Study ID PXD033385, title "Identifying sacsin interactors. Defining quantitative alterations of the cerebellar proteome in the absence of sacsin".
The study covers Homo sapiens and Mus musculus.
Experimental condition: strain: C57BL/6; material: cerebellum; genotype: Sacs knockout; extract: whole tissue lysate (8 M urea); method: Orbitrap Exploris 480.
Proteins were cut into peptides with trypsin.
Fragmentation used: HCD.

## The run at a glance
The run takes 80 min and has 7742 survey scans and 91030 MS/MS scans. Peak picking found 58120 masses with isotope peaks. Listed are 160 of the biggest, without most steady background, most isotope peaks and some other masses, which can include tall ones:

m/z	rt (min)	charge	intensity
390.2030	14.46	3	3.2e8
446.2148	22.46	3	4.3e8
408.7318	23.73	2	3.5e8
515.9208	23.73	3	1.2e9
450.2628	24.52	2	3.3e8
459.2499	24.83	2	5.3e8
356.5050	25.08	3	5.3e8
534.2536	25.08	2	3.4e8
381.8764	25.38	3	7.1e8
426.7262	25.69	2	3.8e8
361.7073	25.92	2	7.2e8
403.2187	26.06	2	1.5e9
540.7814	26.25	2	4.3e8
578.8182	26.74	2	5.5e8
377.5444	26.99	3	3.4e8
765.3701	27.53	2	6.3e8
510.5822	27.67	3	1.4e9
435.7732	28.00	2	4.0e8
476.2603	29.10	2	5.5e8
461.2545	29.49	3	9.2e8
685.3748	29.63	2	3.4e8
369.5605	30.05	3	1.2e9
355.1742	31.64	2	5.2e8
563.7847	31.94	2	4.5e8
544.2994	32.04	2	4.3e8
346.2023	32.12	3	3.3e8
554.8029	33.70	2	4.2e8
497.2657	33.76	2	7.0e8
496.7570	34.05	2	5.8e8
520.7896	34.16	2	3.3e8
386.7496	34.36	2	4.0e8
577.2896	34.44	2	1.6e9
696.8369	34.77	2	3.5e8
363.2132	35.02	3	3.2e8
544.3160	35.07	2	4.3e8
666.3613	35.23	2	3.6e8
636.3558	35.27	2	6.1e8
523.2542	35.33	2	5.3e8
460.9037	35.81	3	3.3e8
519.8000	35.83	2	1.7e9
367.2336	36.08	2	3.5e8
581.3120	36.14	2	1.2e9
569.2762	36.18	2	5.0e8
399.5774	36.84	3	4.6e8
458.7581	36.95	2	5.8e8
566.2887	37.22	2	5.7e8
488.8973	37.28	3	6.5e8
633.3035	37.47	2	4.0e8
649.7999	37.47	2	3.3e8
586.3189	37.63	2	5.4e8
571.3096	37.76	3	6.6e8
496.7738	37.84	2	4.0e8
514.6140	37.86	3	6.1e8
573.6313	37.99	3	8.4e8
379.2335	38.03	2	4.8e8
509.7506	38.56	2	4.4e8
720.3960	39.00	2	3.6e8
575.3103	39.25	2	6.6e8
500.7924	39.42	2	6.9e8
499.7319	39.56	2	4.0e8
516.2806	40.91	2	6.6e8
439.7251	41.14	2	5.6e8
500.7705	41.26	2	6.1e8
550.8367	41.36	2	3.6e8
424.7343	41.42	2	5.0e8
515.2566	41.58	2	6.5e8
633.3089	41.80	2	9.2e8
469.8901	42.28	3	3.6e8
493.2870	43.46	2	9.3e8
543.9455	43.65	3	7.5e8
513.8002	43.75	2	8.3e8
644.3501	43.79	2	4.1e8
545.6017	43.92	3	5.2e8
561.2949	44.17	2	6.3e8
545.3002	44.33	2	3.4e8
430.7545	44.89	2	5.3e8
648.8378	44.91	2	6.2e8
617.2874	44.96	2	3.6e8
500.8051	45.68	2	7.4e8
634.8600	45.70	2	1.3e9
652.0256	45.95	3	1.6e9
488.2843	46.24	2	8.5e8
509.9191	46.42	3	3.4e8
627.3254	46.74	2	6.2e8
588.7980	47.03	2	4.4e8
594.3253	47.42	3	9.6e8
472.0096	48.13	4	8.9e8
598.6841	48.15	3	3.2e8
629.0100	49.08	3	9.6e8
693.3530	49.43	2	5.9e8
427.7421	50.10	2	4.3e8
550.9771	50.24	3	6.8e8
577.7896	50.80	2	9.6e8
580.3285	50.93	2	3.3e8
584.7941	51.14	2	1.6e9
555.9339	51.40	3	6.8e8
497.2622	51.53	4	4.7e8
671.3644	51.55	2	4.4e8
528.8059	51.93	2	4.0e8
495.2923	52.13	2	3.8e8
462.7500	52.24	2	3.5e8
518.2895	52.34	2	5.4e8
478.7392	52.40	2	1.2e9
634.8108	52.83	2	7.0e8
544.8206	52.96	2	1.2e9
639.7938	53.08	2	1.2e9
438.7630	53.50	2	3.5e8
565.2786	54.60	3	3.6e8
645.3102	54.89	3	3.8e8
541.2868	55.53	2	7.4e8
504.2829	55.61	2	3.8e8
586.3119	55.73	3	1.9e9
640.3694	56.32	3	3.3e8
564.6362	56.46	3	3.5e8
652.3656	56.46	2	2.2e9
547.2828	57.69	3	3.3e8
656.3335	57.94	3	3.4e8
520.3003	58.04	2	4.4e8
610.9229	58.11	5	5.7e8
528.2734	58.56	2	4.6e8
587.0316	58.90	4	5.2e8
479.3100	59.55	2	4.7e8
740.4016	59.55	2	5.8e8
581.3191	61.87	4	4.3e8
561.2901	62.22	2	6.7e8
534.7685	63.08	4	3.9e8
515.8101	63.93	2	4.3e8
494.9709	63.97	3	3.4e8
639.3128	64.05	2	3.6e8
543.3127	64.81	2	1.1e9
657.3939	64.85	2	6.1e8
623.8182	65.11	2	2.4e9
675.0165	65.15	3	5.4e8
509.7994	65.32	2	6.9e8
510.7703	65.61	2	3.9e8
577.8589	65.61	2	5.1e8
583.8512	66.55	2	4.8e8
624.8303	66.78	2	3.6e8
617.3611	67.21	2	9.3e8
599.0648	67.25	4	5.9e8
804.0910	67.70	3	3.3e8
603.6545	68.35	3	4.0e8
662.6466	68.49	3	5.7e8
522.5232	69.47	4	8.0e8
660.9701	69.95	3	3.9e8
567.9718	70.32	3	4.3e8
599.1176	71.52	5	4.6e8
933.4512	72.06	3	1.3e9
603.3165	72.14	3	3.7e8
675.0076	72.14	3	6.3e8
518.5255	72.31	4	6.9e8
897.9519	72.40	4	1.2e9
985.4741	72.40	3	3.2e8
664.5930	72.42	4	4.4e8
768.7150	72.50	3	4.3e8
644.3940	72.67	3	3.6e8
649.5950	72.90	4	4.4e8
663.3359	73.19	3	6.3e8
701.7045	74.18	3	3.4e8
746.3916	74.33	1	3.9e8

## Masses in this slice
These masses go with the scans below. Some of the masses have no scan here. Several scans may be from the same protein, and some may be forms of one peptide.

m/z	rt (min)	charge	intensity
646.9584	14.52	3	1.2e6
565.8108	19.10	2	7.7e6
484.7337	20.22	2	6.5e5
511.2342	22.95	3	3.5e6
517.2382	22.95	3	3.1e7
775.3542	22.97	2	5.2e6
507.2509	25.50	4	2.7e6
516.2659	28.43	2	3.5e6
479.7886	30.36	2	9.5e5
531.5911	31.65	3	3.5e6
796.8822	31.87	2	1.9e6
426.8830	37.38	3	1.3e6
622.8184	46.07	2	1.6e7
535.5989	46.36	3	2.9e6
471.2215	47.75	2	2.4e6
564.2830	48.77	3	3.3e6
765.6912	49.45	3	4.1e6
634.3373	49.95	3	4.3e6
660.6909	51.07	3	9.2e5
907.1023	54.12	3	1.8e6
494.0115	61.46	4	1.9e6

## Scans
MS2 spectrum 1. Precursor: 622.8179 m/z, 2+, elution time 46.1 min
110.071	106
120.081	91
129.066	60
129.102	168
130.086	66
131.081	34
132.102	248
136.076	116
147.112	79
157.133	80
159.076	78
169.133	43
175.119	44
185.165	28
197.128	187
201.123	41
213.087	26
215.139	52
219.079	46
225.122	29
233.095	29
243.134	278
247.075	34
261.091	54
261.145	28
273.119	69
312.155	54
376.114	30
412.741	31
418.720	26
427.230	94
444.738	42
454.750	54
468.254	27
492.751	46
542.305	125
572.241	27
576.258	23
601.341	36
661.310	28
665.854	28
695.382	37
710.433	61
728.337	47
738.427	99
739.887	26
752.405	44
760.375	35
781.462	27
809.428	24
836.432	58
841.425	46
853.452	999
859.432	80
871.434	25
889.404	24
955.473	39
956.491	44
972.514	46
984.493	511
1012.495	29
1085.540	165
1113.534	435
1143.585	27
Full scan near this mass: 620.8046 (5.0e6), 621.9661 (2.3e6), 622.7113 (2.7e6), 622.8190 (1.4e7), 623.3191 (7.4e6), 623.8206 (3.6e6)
Peptide call: TGNIRPVDMEI (0.99)
Source protein: Growth arrest-specific protein 7 (Gas7, Q60780)
Ion assignments: 131.081: a2, 132.102: y1, 159.076: b2, 169.133: internal PV-CO, 197.128: internal PV, 219.079: internal DM-CO, 233.095: internal ME-CO, 243.134: y2-H2O, 247.075: internal DM, 261.091: internal ME, 261.145: y2, 273.119: b3, 312.155: internal PVD, 376.114: internal DME, 418.720: b8-NH3^2+, 427.230: b8^2+, 468.254: internal RPVD, 492.751: b9^2+, 542.305: b5, 572.241: internal PVDME, 710.433: a7, 738.427: b7, 836.432: b8-NH3, 841.425: y7-H2O, 853.452: b8, 859.432: y7, 956.491: a9, 972.514: y8, 984.493: b9, 1085.540: a10, 1113.534: b10, 1143.585: y10

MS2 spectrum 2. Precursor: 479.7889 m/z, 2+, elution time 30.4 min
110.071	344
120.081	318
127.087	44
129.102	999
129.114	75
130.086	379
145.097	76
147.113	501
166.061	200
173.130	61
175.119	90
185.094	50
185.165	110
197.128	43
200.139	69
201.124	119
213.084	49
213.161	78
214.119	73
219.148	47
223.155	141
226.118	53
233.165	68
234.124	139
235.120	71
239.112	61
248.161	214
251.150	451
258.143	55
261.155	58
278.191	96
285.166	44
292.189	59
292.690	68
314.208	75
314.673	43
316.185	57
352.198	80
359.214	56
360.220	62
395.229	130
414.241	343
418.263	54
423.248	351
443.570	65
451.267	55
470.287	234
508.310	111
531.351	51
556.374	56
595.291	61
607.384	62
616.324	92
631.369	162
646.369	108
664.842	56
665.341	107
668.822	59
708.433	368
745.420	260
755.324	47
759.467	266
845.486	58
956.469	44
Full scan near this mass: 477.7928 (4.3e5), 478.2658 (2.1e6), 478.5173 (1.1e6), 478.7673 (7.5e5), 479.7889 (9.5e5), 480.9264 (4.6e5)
Peptide call: LHTVLFTK (0.99)
Source protein: Phosphatidylinositol 3,4,5-trisphosphate-dependent Rac exchanger 1 protein (Prex1, Q69ZK0)
Ion assignments: 110.071: imm(H), 120.081: imm(F), 129.102: y1-H2O, 130.086: y1-NH3, 147.113: y1, 173.130: internal TV-CO, 185.165: internal VL-CO, 201.124: internal TV, 213.161: internal VL, 223.155: a2, 239.112: internal HT, 248.161: y2, 251.150: b2, 314.208: internal TVL, 352.198: b3, 395.229: y3, 414.241: y7-H2O^2+, 423.248: y7^2+, 451.267: b4, 508.310: y4, 607.384: y5, 708.433: y6, 845.486: y7

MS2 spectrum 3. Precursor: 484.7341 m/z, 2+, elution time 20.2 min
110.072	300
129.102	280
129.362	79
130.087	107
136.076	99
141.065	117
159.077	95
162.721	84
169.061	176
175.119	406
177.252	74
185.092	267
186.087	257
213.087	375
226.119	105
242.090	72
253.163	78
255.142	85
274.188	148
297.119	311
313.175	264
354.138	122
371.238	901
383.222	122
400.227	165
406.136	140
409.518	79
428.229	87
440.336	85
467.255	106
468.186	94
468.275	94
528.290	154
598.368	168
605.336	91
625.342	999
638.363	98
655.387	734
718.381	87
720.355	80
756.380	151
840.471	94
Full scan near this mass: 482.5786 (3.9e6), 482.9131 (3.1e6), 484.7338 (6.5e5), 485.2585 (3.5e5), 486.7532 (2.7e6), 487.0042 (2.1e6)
Peptide call: DPMPQGAPR (0.99)
Source protein: Phosphatidylinositol 3,4,5-trisphosphate-dependent Rac exchanger 1 protein (Prex1, Q69ZK0)
Ion assignments: 175.119: y1, 185.092: a2, 213.087: b2, 226.119: internal GAP, 255.142: y2-NH3, 313.175: y6^2+, 400.227: y4, 528.290: y5, 625.342: y6, 756.380: y7

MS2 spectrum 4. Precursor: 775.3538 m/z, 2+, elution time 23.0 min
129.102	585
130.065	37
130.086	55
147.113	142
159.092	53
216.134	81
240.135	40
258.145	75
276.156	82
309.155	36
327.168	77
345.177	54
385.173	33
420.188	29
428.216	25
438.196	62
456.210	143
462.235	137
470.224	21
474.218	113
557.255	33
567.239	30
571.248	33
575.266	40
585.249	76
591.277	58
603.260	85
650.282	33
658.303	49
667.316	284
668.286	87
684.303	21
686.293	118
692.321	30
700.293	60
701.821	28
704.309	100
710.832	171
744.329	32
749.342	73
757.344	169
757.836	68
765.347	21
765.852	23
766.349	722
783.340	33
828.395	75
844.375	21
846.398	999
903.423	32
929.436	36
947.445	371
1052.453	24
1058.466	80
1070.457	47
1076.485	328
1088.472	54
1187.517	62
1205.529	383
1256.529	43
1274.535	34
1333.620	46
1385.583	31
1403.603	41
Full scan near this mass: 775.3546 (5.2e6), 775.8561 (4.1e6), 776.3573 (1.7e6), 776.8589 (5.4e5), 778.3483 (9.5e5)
Peptide call: ESKEETPGTEWEK (0.99)
Source protein: Clathrin light chain B (Cltb, Q6IRU5)
Ion assignments: 129.102: y1-H2O, 130.086: y1-NH3, 147.113: y1, 159.092: imm(W), 216.134: internal SK, 258.145: y2-H2O, 276.156: y2, 327.168: b3-H2O, 345.177: b3, 385.173: internal ETPG, 456.210: b4-H2O, 462.235: y3, 474.218: b4, 571.248: internal PGTEW, 575.266: a5, 585.249: b5-H2O, 591.277: y4, 603.260: b5, 658.303: y11-H2O^2+, 667.316: y11^2+, 686.293: b6-H2O, 692.321: y5, 700.293: internal PGTEWE, 701.821: y12-H2O^2+, 704.309: b6, 710.832: y12^2+, 749.342: y6, 766.349: parent-H2O^2+, 828.395: y7-H2O, 846.398: y7, 929.436: y8-H2O, 947.445: y8, 1058.466: y9-H2O, 1070.457: b10-H2O, 1076.485: y9, 1088.472: b10, 1187.517: y10-H2O, 1205.529: y10, 1256.529: b11-H2O, 1333.620: y11, 1385.583: b12-H2O, 1403.603: b12

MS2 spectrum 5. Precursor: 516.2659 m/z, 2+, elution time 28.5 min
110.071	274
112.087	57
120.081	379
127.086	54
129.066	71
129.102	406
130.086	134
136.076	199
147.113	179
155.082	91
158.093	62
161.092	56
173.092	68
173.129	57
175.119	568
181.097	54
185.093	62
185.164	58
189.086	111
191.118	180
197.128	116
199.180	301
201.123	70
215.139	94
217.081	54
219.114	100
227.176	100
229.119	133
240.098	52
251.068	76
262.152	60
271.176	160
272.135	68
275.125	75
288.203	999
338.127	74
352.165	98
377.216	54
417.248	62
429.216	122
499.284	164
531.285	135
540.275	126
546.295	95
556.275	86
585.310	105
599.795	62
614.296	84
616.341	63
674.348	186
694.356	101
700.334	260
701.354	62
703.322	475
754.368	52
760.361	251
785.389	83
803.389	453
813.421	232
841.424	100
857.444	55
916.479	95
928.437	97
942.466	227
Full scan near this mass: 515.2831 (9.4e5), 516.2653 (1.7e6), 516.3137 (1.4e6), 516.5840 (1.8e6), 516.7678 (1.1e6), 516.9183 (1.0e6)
Peptide call: AFLDAQNPR (0.99)
Source protein: Rho guanine nucleotide exchange factor TIAM1 (Tiam1, Q60610)
Ion assignments: 112.087: imm(R-NH3), 120.081: imm(F), 158.093: y1-NH3, 175.119: y1, 191.118: a2, 219.114: b2, 429.216: b4-H2O, 585.310: y5, 700.334: y6, 760.361: b7, 813.421: y7

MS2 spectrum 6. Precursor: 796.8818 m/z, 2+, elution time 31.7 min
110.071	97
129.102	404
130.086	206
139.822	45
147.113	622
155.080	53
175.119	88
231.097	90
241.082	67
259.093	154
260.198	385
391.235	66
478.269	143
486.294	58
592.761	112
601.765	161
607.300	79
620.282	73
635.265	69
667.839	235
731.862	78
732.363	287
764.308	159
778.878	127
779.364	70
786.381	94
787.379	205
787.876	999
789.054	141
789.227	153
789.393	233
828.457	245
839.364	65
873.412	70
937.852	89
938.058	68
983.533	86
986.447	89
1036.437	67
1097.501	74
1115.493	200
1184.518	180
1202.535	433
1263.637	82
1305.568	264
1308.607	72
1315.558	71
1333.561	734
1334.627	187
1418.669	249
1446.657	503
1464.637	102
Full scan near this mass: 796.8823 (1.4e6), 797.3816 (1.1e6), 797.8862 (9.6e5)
Peptide call: EEAGSLRNEESMLK (0.99)
Source protein: G protein-regulated inducer of neurite outgrowth 1 (Gprin1, Q3UNH4)
Ion assignments: 129.102: y1-H2O, 130.086: y1-NH3, 147.113: y1, 231.097: a2, 241.082: b2-H2O, 259.093: b2, 260.198: y2, 391.235: y3, 478.269: y4, 592.761: b11-H2O^2+, 601.765: b11^2+, 607.300: y5, 667.839: y12^2+, 732.363: y13^2+, 787.876: parent-H2O^2+, 986.447: b9, 1097.501: b10-H2O, 1115.493: b10, 1184.518: b11-H2O, 1202.535: b11, 1263.637: y11, 1305.568: a12, 1315.558: b12-H2O, 1333.561: b12, 1446.657: b13

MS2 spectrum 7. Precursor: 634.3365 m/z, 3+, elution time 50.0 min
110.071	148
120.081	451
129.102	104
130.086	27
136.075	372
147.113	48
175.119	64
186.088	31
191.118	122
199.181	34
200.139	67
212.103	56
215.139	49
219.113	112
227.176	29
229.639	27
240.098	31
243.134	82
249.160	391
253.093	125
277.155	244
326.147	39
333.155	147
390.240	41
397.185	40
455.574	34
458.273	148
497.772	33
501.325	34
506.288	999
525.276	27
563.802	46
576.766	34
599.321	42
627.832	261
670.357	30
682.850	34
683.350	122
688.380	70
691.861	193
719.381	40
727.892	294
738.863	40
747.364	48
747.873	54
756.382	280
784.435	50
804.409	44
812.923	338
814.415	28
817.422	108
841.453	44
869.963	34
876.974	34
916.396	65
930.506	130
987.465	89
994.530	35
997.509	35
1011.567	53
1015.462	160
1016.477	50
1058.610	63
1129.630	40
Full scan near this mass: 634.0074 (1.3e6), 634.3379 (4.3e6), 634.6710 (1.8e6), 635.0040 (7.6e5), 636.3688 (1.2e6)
Peptide call: YLLEQGADPNIADRLGR (0.99)
Source protein: Ankyrin repeat domain-containing protein 34A (ANKRD34A, Q69YU3, Homo sapiens)
Ion assignments: 136.075: imm(Y), 175.119: y1, 186.088: internal QG, 199.181: internal LL-CO, 212.103: internal PN, 215.139: internal LE-CO, 227.176: internal LL, 243.134: internal LE, 249.160: a2, 277.155: b2, 390.240: b3, 497.772: y9-NH3^2+, 501.325: y4, 506.288: y9^2+, 563.802: y10^2+, 599.321: y11^2+, 627.832: y12^2+, 670.357: y6-NH3, 682.850: y13-H2O^2+, 683.350: y13-NH3^2+, 691.861: y13^2+, 747.873: y14-NH3^2+, 756.382: y14^2+, 804.409: y15-NH3^2+, 812.923: y15^2+, 1011.567: y9

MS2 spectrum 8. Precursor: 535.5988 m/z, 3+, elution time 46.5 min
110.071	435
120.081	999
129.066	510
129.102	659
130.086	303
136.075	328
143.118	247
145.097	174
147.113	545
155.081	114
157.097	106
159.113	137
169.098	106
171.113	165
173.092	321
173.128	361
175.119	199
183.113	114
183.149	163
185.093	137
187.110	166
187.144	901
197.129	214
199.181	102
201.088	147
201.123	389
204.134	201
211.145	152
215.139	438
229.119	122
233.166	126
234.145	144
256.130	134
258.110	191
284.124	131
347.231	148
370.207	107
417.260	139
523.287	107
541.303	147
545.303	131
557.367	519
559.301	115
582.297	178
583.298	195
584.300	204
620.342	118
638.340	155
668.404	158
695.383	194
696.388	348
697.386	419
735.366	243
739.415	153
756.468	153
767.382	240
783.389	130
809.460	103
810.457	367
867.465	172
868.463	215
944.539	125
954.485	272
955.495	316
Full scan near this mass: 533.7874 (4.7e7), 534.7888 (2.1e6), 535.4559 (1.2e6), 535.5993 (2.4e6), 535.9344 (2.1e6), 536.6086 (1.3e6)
Peptide call: AETVSPGEVDAMTLGK (0.90)
Source protein: G protein-regulated inducer of neurite outgrowth 1 (Gprin1, Q3UNH4)
Ion assignments: 129.102: y1-H2O, 130.086: y1-NH3, 147.113: y1, 159.113: y3^2+, 173.092: a2, 187.110: y2-NH3, 201.088: b2, 201.123: y4-NH3^2+, 204.134: y2, 284.124: b3-H2O, 620.342: y6, 735.366: y7, 767.382: y15^2+

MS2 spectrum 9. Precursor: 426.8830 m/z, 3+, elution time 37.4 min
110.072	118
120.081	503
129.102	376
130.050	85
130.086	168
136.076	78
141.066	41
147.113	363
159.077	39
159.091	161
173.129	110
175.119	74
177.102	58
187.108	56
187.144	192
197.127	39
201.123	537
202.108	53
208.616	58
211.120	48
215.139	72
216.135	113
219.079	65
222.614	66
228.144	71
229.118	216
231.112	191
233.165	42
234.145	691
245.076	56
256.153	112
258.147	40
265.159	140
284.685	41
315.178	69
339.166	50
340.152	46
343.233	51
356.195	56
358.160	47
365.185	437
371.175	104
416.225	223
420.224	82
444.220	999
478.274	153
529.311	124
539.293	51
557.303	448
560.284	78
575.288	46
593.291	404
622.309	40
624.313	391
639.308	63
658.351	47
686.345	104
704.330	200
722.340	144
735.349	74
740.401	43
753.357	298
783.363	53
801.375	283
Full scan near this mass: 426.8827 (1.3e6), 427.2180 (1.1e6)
Peptide call: ARSELEDIMSK (0.99)
Source protein: Phosphatidylinositol 3,4,5-trisphosphate-dependent Rac exchanger 1 protein (Prex1, Q69ZK0)
Ion assignments: 129.102: y1-H2O, 130.086: y1-NH3, 147.113: y1, 201.123: internal DI-CO, 211.120: b2-NH3, 216.135: y2-H2O, 219.079: internal MS, 222.614: b4^2+, 228.144: b2, 229.118: internal DI, 234.145: y2, 245.076: internal ED, 315.178: b3, 340.152: internal LED-H2O, 358.160: internal LED, 365.185: y3, 416.225: a4, 444.220: b4, 478.274: y4, 529.311: a5, 539.293: b5-H2O, 557.303: b5, 575.288: y5-H2O, 593.291: y5, 658.351: a6, 686.345: b6, 704.330: y6-H2O, 722.340: y6, 783.363: b7-H2O, 801.375: b7

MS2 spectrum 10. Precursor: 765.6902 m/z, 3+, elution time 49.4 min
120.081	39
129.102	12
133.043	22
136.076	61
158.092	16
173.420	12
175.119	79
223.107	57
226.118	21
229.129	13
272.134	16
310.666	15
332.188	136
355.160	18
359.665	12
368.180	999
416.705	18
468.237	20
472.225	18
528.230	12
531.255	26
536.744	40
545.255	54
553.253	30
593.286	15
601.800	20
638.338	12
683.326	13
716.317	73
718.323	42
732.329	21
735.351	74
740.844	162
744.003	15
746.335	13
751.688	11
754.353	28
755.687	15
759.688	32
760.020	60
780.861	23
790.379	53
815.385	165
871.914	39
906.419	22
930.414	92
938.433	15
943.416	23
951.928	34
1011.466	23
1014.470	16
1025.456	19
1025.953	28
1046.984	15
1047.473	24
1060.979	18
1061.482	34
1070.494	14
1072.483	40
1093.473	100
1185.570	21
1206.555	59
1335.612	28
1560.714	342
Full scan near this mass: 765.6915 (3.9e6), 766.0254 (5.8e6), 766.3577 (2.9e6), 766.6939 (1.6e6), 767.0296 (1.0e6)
Peptide call: SYGRRDPQELYDVYC[Carbamidomethyl]FAR (0.99)
Source protein: Neurocan core protein (Ncan, P55066)
Ion assignments: 120.081: imm(F), 133.043: imm(C(cam)), 136.076: imm(Y), 158.092: y1-NH3, 175.119: y1, 223.107: a2, 226.118: internal PQ, 229.129: y2-NH3, 272.134: internal RD, 310.666: b5^2+, 355.160: internal PQE, 359.665: b6-NH3^2+, 368.180: b6^2+, 416.705: b7^2+, 472.225: b8-NH3^2+, 536.744: b9-NH3^2+, 545.255: b9^2+, 553.253: y4, 593.286: b10-NH3^2+, 601.800: b10^2+, 683.326: b11^2+, 716.317: y5, 718.323: b6-NH3, 732.329: y11^2+, 735.351: b6, 740.844: b12^2+, 746.335: internal PQELYD, 759.688: parent-H2O^3+, 760.020: parent-NH3^3+, 780.861: y12^2+, 790.379: b13^2+, 815.385: y6, 871.914: b14^2+, 930.414: y7, 943.416: b15-NH3^2+, 951.928: b15^2+, 1014.470: y16-NH3^2+, 1025.456: b16^2+, 1025.953: b16^2+ 13C, 1060.979: b17^2+, 1061.482: b17^2+ 13C, 1072.483: b9-NH3, 1093.473: y8, 1185.570: b10-NH3, 1206.555: y9, 1335.612: y10, 1560.714: y12

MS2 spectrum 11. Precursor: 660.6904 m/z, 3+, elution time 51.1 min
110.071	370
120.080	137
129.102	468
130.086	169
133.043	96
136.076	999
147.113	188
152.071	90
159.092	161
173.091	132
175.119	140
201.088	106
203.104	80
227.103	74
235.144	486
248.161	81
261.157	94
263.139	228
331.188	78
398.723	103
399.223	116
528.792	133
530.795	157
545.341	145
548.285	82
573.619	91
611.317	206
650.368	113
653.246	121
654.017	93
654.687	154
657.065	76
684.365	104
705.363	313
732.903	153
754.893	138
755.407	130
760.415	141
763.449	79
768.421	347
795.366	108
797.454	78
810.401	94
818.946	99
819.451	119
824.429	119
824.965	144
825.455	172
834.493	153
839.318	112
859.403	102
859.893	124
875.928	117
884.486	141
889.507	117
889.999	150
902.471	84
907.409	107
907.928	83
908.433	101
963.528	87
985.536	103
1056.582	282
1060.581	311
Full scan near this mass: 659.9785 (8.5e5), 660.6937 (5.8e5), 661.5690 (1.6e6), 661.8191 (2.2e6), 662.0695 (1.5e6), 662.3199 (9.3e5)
Peptide call: ETIKVPDHPEALSFQIR (0.99)
Source protein: Phosphatidylinositol 3,4,5-trisphosphate-dependent Rac exchanger 1 protein (Prex1, Q69ZK0)
Ion assignments: 110.071: imm(H), 120.080: imm(F), 175.119: y1, 203.104: a2, 530.795: y9^2+, 650.368: y5, 654.687: parent-H2O^3+, 705.363: y12^2+, 754.893: y13^2+, 763.449: y6, 818.946: y14^2+, 819.451: y14^2+ 13C, 834.493: y7, 902.471: b8-H2O, 963.528: y8, 1060.581: y9

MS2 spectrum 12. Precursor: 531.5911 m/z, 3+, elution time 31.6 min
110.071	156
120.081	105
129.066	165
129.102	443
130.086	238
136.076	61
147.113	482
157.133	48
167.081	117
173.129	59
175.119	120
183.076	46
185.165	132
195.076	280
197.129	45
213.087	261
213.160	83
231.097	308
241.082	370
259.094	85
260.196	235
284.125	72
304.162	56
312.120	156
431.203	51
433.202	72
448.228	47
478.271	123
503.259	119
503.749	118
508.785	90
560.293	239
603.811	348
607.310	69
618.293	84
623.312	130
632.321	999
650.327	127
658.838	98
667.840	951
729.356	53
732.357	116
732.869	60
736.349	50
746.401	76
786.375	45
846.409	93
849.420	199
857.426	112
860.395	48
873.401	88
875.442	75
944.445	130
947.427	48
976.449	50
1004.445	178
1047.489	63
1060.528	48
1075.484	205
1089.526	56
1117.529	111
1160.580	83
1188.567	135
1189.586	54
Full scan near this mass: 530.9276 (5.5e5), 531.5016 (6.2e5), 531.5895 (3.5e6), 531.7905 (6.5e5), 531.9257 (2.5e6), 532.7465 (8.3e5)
Same neutral mass as scan 6, at another charge and at about the same time. The peaks in common include that scan's b2, y1, y2, y4, y5, y12^2+ and y13^2+.
Peptide call: EEAGSLRNEESMLK (0.99)
Source protein: G protein-regulated inducer of neurite outgrowth 1 (Gprin1, Q3UNH4)
Ion assignments: 129.066: internal AG, 129.102: y1-H2O, 130.086: y1-NH3, 147.113: y1, 231.097: a2, 241.082: b2-H2O, 259.094: b2, 260.196: y2, 304.162: y5^2+, 312.120: b3-H2O, 478.271: y4, 503.749: y8^2+, 560.293: y9^2+, 603.811: y10^2+, 607.310: y5, 623.312: y11-H2O^2+, 632.321: y11^2+, 658.838: y12-H2O^2+, 667.840: y12^2+, 732.357: y13^2+, 736.349: y6, 857.426: b8, 1189.586: y10-NH3

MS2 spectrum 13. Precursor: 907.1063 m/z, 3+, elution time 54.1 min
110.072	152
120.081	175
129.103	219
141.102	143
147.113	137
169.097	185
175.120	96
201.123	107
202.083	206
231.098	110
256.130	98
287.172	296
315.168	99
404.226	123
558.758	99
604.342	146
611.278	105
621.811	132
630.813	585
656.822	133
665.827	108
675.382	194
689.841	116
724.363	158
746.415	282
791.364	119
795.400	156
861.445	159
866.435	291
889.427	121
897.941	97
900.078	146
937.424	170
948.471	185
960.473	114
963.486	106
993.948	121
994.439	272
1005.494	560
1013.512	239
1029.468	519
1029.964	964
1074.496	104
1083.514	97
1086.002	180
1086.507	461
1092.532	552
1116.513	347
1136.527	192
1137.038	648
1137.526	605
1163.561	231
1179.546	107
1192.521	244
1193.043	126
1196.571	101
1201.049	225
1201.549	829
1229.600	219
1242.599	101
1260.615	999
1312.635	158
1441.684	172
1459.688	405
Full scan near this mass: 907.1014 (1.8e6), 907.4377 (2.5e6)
Peptide call: LSSGEHIAAFCLTEPASGSDAASIQTR (0.99)
Source protein: Complex I assembly factor ACAD9, mitochondrial (Acad9, Q8JZN5)
Ion assignments: 110.072: imm(H), 120.081: imm(F), 141.102: internal PA-CO, 169.097: internal PA, 175.120: y1, 201.123: b2, 231.098: internal TE, 256.130: internal PAS, 404.226: y3, 558.758: b11^2+, 604.342: y5, 611.278: b6, 621.811: y13-H2O^2+, 630.813: y13^2+, 656.822: b13-H2O^2+, 665.827: b13^2+, 675.382: y6, 724.363: b7, 746.415: y7, 795.400: b8, 861.445: y8, 866.435: b9, 948.471: y9, 1005.494: y10, 1013.512: b10, 1092.532: y11, 1116.513: b11, 1163.561: y12, 1179.546: y23-NH3^2+, 1229.600: b12, 1242.599: y13-H2O, 1260.615: y13, 1312.635: b13-H2O, 1441.684: b14-H2O, 1459.688: b14

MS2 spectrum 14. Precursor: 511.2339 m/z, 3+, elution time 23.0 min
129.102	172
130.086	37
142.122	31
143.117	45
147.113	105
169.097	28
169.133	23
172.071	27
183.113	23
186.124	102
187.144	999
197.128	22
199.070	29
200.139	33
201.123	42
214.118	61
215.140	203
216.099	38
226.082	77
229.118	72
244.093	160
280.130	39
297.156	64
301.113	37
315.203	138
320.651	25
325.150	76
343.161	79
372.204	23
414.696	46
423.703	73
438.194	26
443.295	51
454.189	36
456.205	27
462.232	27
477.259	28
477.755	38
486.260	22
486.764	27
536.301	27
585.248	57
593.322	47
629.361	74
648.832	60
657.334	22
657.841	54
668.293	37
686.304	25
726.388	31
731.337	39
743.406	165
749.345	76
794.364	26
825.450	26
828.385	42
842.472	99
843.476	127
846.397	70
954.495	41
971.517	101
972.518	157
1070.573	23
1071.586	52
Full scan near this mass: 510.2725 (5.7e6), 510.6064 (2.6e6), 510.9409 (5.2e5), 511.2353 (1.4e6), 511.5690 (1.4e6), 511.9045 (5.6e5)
Peptide call: ES[Dehydrated]KEETPGTEWEK (0.35); alternatively E[Dehydrated]SKEETPGTEWEK (0.25); alternatively ESKE[Dehydrated]ETPGTEWEK (0.20); alternatively ESKEET[Dehydrated]PGTEWEK (0.05)
Source protein: Clathrin light chain B (Cltb, Q6IRU5)
Ion assignments for the first candidate: 129.102: y1-H2O, 130.086: y1-NH3, 147.113: y1, 199.070: b2, 414.696: y7-H2O^2+, 423.703: y7^2+, 438.194: b4-H2O, 456.205: b4, 462.232: y3, 585.248: b5, 668.293: b6-H2O, 686.304: b6, 731.337: y6-H2O, 749.345: y6, 828.385: y7-H2O, 846.397: y7

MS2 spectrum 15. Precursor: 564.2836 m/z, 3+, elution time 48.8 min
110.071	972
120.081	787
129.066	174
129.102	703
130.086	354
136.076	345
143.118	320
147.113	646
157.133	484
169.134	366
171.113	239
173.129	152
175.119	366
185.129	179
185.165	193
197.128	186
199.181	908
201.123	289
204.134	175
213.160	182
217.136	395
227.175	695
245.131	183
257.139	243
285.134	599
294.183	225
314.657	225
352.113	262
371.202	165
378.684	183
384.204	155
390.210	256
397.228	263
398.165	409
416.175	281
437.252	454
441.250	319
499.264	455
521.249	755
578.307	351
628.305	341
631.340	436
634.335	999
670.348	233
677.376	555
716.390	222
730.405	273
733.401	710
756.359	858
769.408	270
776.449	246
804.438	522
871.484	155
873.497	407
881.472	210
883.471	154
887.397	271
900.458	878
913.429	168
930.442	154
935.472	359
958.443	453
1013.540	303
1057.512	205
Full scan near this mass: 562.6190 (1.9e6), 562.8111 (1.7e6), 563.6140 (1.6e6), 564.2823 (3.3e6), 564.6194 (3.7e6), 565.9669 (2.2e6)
Peptide call: RDVQEQMAVLMQSR (0.99)
Source protein: Rab GTPase-binding effector protein 1 (Rabep1, O35551)
Ion assignments: 175.119: y1, 314.657: b5^2+, 371.202: b3, 378.684: b6^2+, 390.210: y3, 499.264: b4, 521.249: y4, 628.305: b5, 634.335: y5, 733.401: y6, 756.359: b6, 804.438: y7, 887.397: b7, 930.442: a8, 935.472: y8, 958.443: b8, 1057.512: b9

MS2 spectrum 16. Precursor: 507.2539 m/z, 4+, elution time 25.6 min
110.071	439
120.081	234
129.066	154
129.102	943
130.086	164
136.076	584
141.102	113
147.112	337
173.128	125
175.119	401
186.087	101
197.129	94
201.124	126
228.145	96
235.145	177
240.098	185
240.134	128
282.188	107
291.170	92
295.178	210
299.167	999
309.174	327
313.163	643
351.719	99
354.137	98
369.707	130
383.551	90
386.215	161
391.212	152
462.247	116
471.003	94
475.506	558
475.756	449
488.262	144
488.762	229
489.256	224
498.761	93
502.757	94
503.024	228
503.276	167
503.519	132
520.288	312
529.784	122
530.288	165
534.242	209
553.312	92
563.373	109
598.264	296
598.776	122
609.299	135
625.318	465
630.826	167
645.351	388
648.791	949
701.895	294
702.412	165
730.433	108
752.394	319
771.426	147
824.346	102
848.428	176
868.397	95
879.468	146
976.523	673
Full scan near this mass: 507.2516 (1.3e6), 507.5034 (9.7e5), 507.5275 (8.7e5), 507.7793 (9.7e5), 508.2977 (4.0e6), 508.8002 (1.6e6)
Peptide call: TVRYPITQSRPGC[Carbamidomethyl]YGDR (0.99)
Source protein: Neurocan core protein (Ncan, P55066)
Ion assignments: 136.076: imm(Y), 173.128: a2, 175.119: y1, 201.124: b2, 309.174: b5^2+, 502.757: parent-H2O^4+, 520.288: b4, 534.242: y9^2+, 598.264: y10^2+, 609.299: y15^3+, 648.791: y11^2+, 730.433: b6, 824.346: y7

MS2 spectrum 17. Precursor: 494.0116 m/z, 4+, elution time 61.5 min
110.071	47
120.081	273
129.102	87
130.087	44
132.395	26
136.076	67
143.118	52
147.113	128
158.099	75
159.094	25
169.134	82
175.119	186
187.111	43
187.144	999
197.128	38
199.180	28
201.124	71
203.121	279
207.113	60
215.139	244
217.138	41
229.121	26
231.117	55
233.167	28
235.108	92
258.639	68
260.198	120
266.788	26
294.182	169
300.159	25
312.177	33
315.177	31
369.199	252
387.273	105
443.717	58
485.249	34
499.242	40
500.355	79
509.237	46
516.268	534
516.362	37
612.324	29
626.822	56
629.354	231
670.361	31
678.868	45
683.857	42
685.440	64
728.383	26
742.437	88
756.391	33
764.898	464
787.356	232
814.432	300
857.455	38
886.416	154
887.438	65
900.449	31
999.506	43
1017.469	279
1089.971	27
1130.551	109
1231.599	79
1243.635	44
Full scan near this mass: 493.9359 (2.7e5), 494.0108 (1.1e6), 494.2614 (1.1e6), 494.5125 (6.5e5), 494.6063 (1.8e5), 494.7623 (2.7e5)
Peptide call: TLMVGDRLETDILFGHR (0.99)
Source protein: Chronophin (Pdxp, P60487) (or a close relative)
Ion assignments: 110.071: imm(H), 120.081: imm(F), 175.119: y1, 187.144: a2, 197.128: b2-H2O, 201.124: internal DI-CO, 203.121: internal MV-CO, 215.139: b2, 229.121: internal DI, 231.117: internal MV, 258.639: y4^2+, 312.177: y2, 315.177: y5^2+, 369.199: y3, 499.242: y4-NH3, 516.268: y4, 612.324: y5-NH3, 629.354: y5, 670.361: y11-NH3^2+, 678.868: y11^2+, 742.437: y6, 756.391: y13-NH3^2+, 764.898: y13^2+, 814.432: y14^2+, 857.455: y7, 1231.599: b11

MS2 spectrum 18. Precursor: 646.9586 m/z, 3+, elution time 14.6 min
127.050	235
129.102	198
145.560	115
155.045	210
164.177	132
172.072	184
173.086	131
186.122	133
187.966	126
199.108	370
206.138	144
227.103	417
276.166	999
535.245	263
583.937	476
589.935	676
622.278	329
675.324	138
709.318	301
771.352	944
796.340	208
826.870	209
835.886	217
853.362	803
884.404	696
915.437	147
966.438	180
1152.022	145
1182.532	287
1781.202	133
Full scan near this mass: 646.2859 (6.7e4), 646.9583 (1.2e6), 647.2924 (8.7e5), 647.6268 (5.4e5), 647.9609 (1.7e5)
Peptide call: GNPESSGKTDLGSSSSGDTR (0.99)
Source protein: G protein-regulated inducer of neurite outgrowth 1 (Gprin1, Q3UNH4)
Ion assignments: 155.045: b2-NH3, 172.072: b2, 186.122: internal GK, 199.108: internal PE-CO, 227.103: internal PE, 276.166: y2, 535.245: y5, 589.935: y18^3+, 622.278: y6, 675.324: y14-H2O^2+, 709.318: y7, 771.352: y16^2+, 796.340: y8, 826.870: y17-H2O^2+, 835.886: y17^2+, 853.362: y9, 884.404: y18^2+, 966.438: y10, 1182.532: y12

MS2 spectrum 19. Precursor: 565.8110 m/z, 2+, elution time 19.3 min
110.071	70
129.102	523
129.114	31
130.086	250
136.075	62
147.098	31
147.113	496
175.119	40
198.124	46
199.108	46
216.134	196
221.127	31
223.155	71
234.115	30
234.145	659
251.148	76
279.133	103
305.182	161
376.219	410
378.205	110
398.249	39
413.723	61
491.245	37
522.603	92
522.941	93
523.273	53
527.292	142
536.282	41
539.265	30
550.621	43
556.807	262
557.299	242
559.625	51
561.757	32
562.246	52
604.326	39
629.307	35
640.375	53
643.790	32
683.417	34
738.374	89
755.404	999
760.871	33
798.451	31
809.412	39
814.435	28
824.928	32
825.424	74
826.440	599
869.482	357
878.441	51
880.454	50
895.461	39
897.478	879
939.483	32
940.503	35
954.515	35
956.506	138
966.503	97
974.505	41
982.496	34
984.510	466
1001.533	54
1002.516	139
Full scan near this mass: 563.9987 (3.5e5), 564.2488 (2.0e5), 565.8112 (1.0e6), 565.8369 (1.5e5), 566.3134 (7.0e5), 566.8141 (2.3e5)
Peptide call: RLQELDAASK (0.99)
Source protein: Clathrin light chain B (Cltb, Q6IRU5)
Ion assignments: 129.102: y1-H2O, 129.114: a1, 130.086: y1-NH3, 147.113: y1, 216.134: y2-H2O, 234.145: y2, 305.182: y3, 376.219: y4, 378.205: b6^2+, 398.249: b3, 413.723: b7^2+, 491.245: y5, 527.292: b4, 556.807: parent-H2O^2+, 557.299: parent-NH3^2+, 604.326: y6, 640.375: b5, 738.374: b6-NH3, 755.404: b6, 798.451: a7, 809.412: b7-NH3, 826.440: b7, 869.482: a8, 880.454: b8-NH3, 897.478: b8, 956.506: y9-H2O, 966.503: b9-H2O, 974.505: y9, 984.510: b9

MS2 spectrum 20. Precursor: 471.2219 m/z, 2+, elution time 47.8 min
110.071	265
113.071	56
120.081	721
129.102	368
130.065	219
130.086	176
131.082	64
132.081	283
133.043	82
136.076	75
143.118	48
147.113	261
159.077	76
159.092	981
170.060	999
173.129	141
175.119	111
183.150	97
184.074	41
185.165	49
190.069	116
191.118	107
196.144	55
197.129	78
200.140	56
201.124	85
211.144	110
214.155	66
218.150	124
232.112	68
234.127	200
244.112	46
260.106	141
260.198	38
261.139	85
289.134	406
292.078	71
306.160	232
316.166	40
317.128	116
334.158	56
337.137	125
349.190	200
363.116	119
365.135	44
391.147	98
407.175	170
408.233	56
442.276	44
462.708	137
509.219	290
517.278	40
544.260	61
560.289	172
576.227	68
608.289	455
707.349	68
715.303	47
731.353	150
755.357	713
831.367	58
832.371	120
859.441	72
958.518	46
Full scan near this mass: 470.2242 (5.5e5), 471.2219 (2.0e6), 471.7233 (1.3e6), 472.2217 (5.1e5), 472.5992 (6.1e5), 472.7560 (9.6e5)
Peptide call: WFVC[Carbamidomethyl]MAK (0.99)
Source protein: Phosphatidylinositol 3,4,5-trisphosphate-dependent Rac exchanger 1 protein (Prex1, Q69ZK0) (or a close relative)
Ion assignments: 120.081: imm(F), 129.102: y1-H2O, 130.086: y1-NH3, 133.043: imm(C(cam)), 147.113: y1, 159.092: imm(W), 200.140: y2-H2O, 201.124: y2-NH3, 218.150: y2, 232.112: internal VC[Carbamidomethyl]-CO, 260.106: internal VC[Carbamidomethyl], 292.078: internal C[Carbamidomethyl]M, 306.160: a2, 334.158: b2, 349.190: y3, 363.116: internal C[Carbamidomethyl]MA, 391.147: internal VC[Carbamidomethyl]M, 407.175: internal FVC[Carbamidomethyl], 462.708: parent-NH3^2+, 509.219: y4, 608.289: y5, 755.357: y6

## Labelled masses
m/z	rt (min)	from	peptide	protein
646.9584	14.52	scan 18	GNPESSGKTDLGSSSSGDTR	Gprin1
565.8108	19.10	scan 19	RLQELDAASK	Cltb
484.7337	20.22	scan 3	DPMPQGAPR	Prex1
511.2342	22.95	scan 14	ES[Dehydrated]KEETPGTEWEK (site uncertain)	Cltb
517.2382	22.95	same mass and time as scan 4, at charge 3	ESKEETPGTEWEK	Cltb
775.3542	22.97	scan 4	ESKEETPGTEWEK	Cltb
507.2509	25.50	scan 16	TVRYPITQSRPGC[Carbamidomethyl]YGDR	Ncan
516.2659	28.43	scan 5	AFLDAQNPR	Tiam1
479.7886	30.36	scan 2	LHTVLFTK	Prex1
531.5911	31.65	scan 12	EEAGSLRNEESMLK	Gprin1
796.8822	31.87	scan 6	EEAGSLRNEESMLK	Gprin1
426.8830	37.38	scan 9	ARSELEDIMSK	Prex1
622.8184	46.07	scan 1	TGNIRPVDMEI	Gas7
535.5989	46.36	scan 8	AETVSPGEVDAMTLGK	Gprin1
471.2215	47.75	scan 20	WFVC[Carbamidomethyl]MAK	Prex1 (or a close relative)
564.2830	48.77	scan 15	RDVQEQMAVLMQSR	Rabep1
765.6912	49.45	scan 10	SYGRRDPQELYDVYC[Carbamidomethyl]FAR	Ncan
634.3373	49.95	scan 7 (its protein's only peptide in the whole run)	YLLEQGADPNIADRLGR	ANKRD34A (rests on one peptide)
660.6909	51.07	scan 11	ETIKVPDHPEALSFQIR	Prex1
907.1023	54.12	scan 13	LSSGEHIAAFCLTEPASGSDAASIQTR	Acad9
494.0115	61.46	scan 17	TLMVGDRLETDILFGHR	Pdxp (or a close relative)

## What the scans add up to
- Scans 2, 3, 9, 11 and 20: 5 peptides of Phosphatidylinositol 3,4,5-trisphosphate-dependent Rac exchanger 1 protein (Prex1, Q69ZK0). These scans cover residues 364-370, 498-508, 703-719, 1454-1461 and 1629-1637 of its 1650 residues. 1 of the peptides could also come from a close relative.
- Scans 4, 14 and 19: 2 peptides of Clathrin light chain B (Cltb, Q6IRU5). These scans cover residues 113-122 and 182-194 of its 229 residues.
- Scans 6, 8, 12 and 18: 3 peptides of G protein-regulated inducer of neurite outgrowth 1 (Gprin1, Q3UNH4). These scans cover residues 122-135, 420-439 and 491-506 of its 932 residues.
- Scans 10 and 16: 2 peptides of Neurocan core protein (Ncan, P55066). These scans cover residues 214-230 and 238-255 of its 1268 residues.